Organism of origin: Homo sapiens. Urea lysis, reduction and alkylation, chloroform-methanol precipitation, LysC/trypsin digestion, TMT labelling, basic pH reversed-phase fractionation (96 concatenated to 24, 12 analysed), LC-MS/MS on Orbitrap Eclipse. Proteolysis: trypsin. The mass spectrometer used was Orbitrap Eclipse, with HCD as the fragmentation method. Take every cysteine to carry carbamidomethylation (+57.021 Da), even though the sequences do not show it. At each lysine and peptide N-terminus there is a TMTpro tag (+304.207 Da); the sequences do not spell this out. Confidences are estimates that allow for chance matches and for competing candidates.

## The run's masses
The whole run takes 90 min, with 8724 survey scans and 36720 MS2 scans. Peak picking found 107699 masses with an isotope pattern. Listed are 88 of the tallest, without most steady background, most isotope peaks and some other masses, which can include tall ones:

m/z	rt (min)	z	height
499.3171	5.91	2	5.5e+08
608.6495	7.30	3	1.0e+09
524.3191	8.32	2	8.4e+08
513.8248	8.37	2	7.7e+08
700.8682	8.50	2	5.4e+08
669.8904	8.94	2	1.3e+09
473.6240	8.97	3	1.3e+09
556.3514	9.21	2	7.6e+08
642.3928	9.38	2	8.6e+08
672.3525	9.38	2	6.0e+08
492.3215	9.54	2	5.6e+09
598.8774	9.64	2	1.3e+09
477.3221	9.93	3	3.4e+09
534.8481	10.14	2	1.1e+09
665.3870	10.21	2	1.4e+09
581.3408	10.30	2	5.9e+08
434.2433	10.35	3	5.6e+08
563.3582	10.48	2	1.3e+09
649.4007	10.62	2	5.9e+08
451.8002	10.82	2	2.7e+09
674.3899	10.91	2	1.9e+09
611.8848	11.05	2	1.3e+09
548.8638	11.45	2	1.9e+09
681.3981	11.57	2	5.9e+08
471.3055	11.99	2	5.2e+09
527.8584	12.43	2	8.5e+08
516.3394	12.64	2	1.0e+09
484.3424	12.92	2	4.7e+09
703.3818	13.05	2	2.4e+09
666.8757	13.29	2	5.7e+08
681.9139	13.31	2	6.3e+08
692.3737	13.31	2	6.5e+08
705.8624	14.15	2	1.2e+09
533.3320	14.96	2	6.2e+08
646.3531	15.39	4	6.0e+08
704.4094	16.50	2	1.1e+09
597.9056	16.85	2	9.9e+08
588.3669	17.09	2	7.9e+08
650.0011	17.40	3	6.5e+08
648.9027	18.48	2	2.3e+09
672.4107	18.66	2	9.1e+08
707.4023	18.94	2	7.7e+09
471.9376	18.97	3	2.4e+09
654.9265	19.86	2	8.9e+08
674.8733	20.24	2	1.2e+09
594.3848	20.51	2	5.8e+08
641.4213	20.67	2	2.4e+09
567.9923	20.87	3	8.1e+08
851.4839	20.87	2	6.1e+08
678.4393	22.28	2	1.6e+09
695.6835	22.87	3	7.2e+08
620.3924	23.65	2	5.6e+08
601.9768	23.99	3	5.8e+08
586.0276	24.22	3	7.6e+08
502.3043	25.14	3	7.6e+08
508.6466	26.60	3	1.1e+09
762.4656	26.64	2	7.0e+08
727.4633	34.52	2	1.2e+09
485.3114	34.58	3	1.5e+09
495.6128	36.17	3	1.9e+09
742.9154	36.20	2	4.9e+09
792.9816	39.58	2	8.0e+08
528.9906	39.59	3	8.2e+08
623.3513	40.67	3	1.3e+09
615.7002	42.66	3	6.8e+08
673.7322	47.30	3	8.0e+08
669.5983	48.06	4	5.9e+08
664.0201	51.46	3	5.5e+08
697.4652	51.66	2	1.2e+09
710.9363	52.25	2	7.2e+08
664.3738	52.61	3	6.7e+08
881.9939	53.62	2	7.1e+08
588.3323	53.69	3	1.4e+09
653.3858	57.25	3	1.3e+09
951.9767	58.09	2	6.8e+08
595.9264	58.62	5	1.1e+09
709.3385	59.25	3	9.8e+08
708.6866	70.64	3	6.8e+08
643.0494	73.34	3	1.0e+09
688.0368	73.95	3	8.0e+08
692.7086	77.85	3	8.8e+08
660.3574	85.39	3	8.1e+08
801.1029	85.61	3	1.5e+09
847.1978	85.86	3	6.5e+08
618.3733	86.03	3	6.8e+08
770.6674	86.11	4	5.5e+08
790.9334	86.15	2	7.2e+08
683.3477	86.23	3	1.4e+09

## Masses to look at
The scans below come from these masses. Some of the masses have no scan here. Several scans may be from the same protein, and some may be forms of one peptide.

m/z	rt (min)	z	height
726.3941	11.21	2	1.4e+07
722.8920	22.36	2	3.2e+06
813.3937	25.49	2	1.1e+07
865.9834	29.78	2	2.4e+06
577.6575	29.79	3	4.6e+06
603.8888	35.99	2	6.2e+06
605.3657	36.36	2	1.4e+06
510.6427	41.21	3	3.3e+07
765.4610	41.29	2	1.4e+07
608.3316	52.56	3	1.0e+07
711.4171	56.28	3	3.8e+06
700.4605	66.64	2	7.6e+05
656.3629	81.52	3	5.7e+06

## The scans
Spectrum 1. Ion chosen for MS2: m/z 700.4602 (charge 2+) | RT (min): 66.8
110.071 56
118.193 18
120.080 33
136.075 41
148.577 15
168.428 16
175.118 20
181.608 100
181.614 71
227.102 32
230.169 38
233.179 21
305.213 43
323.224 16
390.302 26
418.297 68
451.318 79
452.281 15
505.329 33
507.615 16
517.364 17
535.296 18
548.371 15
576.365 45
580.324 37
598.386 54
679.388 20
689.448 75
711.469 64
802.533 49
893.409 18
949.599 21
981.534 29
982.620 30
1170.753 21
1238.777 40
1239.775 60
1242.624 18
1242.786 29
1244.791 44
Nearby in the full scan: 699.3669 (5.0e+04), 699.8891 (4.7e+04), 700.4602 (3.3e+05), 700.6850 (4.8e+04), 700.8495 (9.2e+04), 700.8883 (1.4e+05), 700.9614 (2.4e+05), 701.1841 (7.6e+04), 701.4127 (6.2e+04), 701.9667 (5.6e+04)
Assignment: LSALLFK
Estimated probability: 0.80
Not ruled out: LSAILFK (0.20)
These differ only by I and L, which have the same mass.
Peaks accounted for (first sequence):
imm. F: 120.080
tag ion: 305.213
a1: 390.302
b1: 418.297
y1: 451.318
b2: 505.329
a3: 548.371
b3: 576.365
y2: 598.386
b4: 689.448
y3: 711.469
b5: 802.533
b6: 949.599
y6: 982.620
Further peaks fit a co-eluting peptide: TSSVPEYVYNLHLVENDFVGGR [z=4] - y1 175.118, y5 535.296, b3 580.324, b4 679.388, y8 893.409, y11 1242.624

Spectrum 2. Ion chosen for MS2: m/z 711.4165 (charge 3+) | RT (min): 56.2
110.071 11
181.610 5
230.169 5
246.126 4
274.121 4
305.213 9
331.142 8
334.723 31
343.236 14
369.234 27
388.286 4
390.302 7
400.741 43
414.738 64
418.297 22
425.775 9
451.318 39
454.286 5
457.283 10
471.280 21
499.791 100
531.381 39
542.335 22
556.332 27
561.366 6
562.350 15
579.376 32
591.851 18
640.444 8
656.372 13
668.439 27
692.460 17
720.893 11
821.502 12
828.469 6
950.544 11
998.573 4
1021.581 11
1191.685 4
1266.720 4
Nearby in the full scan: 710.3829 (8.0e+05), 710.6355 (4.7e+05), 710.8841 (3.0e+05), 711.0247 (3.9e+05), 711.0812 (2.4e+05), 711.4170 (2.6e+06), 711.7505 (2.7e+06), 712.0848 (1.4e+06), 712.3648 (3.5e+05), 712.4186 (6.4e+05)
Assignment: ILHCLGLAEEIQK
Estimated probability: 0.99
Peaks accounted for:
imm. H: 110.071
internal-CL-CO: 246.126
internal-CL: 274.121
tag ion: 305.213
internal-CLG: 331.142
b3(2+): 334.723
a1: 390.302
b4(2+): 414.738
b1: 418.297
y1: 451.318
b5(2+): 471.280
b6(2+): 499.791
b2: 531.381
b7(2+): 556.332
y2-H2O: 561.366
y2-NH3: 562.350
y2: 579.376
b8(2+): 591.851
a3: 640.444
b9(2+): 656.372
b3: 668.439
y3: 692.460
b10(2+): 720.893
y4: 821.502
b4: 828.469
y5: 950.544
b6: 998.573
y6: 1021.581
y8: 1191.685

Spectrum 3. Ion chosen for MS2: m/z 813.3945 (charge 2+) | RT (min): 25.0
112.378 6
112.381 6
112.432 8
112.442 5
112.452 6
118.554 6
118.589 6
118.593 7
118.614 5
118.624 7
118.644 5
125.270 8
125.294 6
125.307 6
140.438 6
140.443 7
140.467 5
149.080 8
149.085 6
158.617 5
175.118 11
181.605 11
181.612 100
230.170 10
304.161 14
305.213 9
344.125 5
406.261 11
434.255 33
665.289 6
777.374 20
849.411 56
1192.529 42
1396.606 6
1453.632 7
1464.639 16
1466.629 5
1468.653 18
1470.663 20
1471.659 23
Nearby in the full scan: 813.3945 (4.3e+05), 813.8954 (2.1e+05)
Assignment: EPMDLATMEER
Estimated probability: 0.75
Peaks accounted for:
y1: 175.118
y2: 304.161
tag ion: 305.213
internal-PMD: 344.125
a1: 406.261
b1: 434.255
y5: 665.289
b4: 777.374
y7: 849.411
y10: 1192.529

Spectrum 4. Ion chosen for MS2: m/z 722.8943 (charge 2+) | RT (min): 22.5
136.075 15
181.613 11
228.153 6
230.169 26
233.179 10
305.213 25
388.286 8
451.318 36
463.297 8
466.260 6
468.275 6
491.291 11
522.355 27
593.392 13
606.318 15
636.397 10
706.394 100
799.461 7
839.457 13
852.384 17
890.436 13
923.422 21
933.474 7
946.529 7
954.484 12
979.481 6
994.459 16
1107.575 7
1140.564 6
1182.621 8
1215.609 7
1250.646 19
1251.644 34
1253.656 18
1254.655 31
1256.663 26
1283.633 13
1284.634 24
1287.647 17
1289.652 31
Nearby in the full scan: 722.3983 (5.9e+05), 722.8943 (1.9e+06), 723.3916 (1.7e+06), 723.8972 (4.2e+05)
Assignment: WDDMAAK
Estimated probability: 0.90
Peaks accounted for:
tag ion: 305.213
y1: 451.318
a1: 463.297
b1: 491.291
y2: 522.355
y3: 593.392
b2: 606.318
y5: 839.457
b4: 852.384
b5: 923.422
y6: 954.484
b6: 994.459

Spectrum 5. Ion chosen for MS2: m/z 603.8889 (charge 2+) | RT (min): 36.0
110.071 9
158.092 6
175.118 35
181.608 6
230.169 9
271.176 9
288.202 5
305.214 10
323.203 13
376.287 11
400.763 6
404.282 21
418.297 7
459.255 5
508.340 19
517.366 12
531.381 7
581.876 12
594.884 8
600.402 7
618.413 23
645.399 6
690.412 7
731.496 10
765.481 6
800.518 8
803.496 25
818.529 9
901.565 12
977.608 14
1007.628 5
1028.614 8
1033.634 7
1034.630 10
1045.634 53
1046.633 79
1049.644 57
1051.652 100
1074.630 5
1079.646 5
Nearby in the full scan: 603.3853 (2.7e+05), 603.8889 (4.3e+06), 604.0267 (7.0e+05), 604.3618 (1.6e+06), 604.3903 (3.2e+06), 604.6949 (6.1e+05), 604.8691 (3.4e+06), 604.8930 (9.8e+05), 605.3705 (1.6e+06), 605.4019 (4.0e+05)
Assignment: VLTISTLR
Estimated probability: 0.99
Peaks accounted for:
y1-NH3: 158.092
y1: 175.118
y2-NH3: 271.176
y2: 288.202
tag ion: 305.214
a1: 376.287
b1: 404.282
y4-NH3: 459.255
b2: 517.366
p-H2O(2+): 594.884
b3-H2O: 600.402
b3: 618.413
y6: 690.412
b4: 731.496
b5-H2O: 800.518
y7: 803.496
b5: 818.529
b6-H2O: 901.565

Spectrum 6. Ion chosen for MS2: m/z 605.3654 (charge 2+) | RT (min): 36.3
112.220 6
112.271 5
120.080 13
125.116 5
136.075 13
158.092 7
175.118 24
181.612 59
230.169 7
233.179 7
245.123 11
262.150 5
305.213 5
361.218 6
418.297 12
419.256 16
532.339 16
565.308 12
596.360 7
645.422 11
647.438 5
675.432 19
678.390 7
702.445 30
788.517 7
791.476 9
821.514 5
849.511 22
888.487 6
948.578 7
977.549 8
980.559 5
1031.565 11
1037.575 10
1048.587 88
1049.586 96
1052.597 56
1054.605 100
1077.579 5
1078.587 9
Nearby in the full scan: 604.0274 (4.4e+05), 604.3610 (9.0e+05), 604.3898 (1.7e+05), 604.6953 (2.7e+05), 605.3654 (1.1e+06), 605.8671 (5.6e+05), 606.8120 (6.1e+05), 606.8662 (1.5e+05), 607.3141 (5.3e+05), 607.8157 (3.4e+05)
Assignment: NLIGFVSR
Estimated probability: 0.99
Peaks accounted for:
imm. F: 120.080
y1-NH3: 158.092
y1: 175.118
y2-NH3: 245.123
y2: 262.150
tag ion: 305.213
y3: 361.218
b1: 419.256
b2: 532.339
y5: 565.308
p-H2O(2+): 596.360
b3: 645.422
y6: 678.390
b4: 702.445
y7: 791.476
a5: 821.514
b5: 849.511
b6: 948.578

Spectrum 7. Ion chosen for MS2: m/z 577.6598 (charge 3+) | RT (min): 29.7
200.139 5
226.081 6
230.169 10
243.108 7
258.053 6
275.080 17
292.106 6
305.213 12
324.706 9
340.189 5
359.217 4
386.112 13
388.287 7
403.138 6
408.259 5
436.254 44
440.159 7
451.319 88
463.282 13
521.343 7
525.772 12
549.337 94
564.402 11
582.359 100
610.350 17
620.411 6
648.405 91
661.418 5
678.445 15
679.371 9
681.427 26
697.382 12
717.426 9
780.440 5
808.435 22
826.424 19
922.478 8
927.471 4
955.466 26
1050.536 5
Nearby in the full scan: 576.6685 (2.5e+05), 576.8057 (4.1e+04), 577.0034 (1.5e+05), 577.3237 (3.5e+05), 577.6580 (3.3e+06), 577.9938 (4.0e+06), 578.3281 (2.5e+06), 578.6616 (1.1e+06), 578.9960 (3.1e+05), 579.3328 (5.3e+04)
Assignment: MIVCNQVMK
Estimated probability: 0.99
Peaks accounted for:
internal-NQ: 243.108
internal-CN: 275.080
tag ion: 305.213
internal-CNQ: 403.138
a1: 408.259
b1: 436.254
y1: 451.319
a2: 521.343
b2: 549.337
y2: 582.359
a3: 620.411
b3: 648.405
y3: 681.427
a4: 780.440
b4: 808.435
b5: 922.478
b6: 1050.536
Further peaks fit a co-eluting peptide: SAFSEEVNIK [z=3] - b2 463.282, y2 564.402, b3 610.350, y3 678.445, b4 697.382, b5 826.424, b6 955.466

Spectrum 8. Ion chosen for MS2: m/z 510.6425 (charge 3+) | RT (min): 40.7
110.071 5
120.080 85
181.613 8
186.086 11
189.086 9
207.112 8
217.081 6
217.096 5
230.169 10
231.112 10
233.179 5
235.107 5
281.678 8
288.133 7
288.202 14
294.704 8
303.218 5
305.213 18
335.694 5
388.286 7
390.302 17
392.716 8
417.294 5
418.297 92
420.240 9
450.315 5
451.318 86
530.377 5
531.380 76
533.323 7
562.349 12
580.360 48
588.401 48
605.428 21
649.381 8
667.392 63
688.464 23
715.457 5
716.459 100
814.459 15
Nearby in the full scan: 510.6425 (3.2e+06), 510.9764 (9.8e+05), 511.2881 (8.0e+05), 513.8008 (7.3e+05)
Assignment: LLGQFSEK
Estimated probability: 0.99
Peaks accounted for:
imm. F: 120.080
internal-GQ: 186.086
internal-SE-CO: 189.086
internal-FS-CO: 207.112
internal-SE: 217.081
internal-FS-H2O: 217.096
internal-FS: 235.107
y2-H2O(2+): 281.678
tag ion: 305.213
a1: 390.302
b1: 418.297
y1: 451.318
b2: 531.380
y2-H2O: 562.349
y2: 580.360
b3: 588.401
y3-H2O: 649.381
y3: 667.392
a4: 688.464
b4: 716.459
y4: 814.459

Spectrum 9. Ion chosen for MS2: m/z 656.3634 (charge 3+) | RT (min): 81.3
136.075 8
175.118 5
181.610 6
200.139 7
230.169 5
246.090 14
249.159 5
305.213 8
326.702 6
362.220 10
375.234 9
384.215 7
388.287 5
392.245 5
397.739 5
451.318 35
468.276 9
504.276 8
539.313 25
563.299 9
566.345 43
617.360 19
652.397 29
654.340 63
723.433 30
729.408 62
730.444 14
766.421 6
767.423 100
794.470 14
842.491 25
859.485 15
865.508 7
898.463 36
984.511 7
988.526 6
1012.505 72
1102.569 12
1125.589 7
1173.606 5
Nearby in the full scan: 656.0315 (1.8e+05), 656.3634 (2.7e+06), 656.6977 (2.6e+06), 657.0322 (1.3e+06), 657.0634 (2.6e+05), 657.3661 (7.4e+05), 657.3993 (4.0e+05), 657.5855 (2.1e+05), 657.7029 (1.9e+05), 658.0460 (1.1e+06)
Assignment: SFLAAANEEILESIR
Estimated probability: 0.99
Peaks accounted for:
y1: 175.118
tag ion: 305.213
y3: 375.234
b1: 392.245
y4: 504.276
b2: 539.313
y5: 617.360
b3: 652.397
b4: 723.433
y6: 730.444
b5: 794.470
y7: 859.485
b6: 865.508
y8: 988.526
y9: 1102.569
y10: 1173.606

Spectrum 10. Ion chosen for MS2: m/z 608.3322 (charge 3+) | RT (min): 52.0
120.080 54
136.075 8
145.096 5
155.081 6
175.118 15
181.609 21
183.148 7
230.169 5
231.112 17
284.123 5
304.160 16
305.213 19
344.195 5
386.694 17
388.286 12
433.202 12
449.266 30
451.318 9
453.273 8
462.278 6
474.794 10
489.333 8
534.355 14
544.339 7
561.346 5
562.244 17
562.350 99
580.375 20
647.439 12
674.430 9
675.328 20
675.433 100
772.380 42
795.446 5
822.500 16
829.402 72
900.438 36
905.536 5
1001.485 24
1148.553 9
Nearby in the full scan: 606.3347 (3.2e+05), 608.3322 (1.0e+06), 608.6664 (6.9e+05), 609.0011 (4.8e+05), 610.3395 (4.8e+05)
Assignment: GSLLFTAGPLEEER
Estimated probability: 0.99
Peaks accounted for:
imm. F: 120.080
internal-GP: 155.081
y1: 175.118
y2: 304.160
tag ion: 305.213
y6(2+): 386.694
y3: 433.202
b2: 449.266
a3: 534.355
b3-H2O: 544.339
y4: 562.244
b3: 562.350
a4: 647.439
y5: 675.328
b4: 675.433
y6: 772.380
b5: 822.500
y7: 829.402
y8: 900.438
b6-H2O: 905.536
y9: 1001.485
y10: 1148.553

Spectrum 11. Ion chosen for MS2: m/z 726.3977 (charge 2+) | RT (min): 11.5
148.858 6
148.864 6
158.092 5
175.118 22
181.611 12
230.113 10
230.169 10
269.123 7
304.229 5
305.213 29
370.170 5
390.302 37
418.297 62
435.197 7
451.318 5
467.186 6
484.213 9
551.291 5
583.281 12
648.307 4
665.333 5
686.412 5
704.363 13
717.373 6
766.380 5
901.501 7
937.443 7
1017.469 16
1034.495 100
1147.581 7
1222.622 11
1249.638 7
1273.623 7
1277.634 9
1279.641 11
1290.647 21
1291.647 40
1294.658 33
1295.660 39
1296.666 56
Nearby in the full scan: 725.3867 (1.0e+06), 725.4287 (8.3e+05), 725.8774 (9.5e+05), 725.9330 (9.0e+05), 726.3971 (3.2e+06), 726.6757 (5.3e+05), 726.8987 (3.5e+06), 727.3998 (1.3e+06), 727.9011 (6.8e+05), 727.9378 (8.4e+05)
Assignment: LPGNTNVNYR
Estimated probability: 0.99
Peaks accounted for:
y1-NH3: 158.092
y1: 175.118
internal-PGN: 269.123
tag ion: 305.213
internal-PGNT: 370.170
a1: 390.302
b1: 418.297
y3-NH3: 435.197
internal-PGNTN: 484.213
y4: 551.291
internal-PGNTNV: 583.281
y5-NH3: 648.307
y5: 665.333
b4: 686.412
y6: 766.380
b6: 901.501
y8: 937.443
y9-NH3: 1017.469
y9: 1034.495

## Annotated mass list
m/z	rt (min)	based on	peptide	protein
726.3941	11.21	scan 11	LPGNTNVNYR	BPTF
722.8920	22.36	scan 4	WDDMAAK	BPTF
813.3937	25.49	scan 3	EPMDLATMEER (uncertain)	BPTF, if the peptide is right
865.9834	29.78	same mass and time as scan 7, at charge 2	MIVCNQVMK	BPTF
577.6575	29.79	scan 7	MIVCNQVMK	BPTF
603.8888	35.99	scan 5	VLTISTLR	BPTF
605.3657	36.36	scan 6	NLIGFVSR	BLVRA
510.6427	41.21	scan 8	LLGQFSEK	BLVRA
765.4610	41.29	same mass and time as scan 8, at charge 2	LLGQFSEK	BLVRA
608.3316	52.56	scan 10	GSLLFTAGPLEEER	BLVRA
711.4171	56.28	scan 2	ILHCLGLAEEIQK	BLVRA
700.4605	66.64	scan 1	LSALLFK (I or L uncertain)	BPTF (or a close relative)
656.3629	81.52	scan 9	SFLAAANEEILESIR	BPTF

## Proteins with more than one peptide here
- Scans 1, 4, 5, 7, 9 and 11: 6 peptides of Nucleosome-remodeling factor subunit BPTF (BPTF, Q12830). These scans cover residues 547-561, 900-907, 1049-1058, 1919-1925, 2694-2702 and 2737-2743 of its 3046 residues. 1 of the peptides could also come from a close relative. Scan 3 may belong here too.
- Scans 2, 6, 8 and 10: 4 peptides of Biliverdin reductase A (BLVRA, P53004). These scans cover residues 38-45, 148-161, 262-269 and 278-290 of its 296 residues.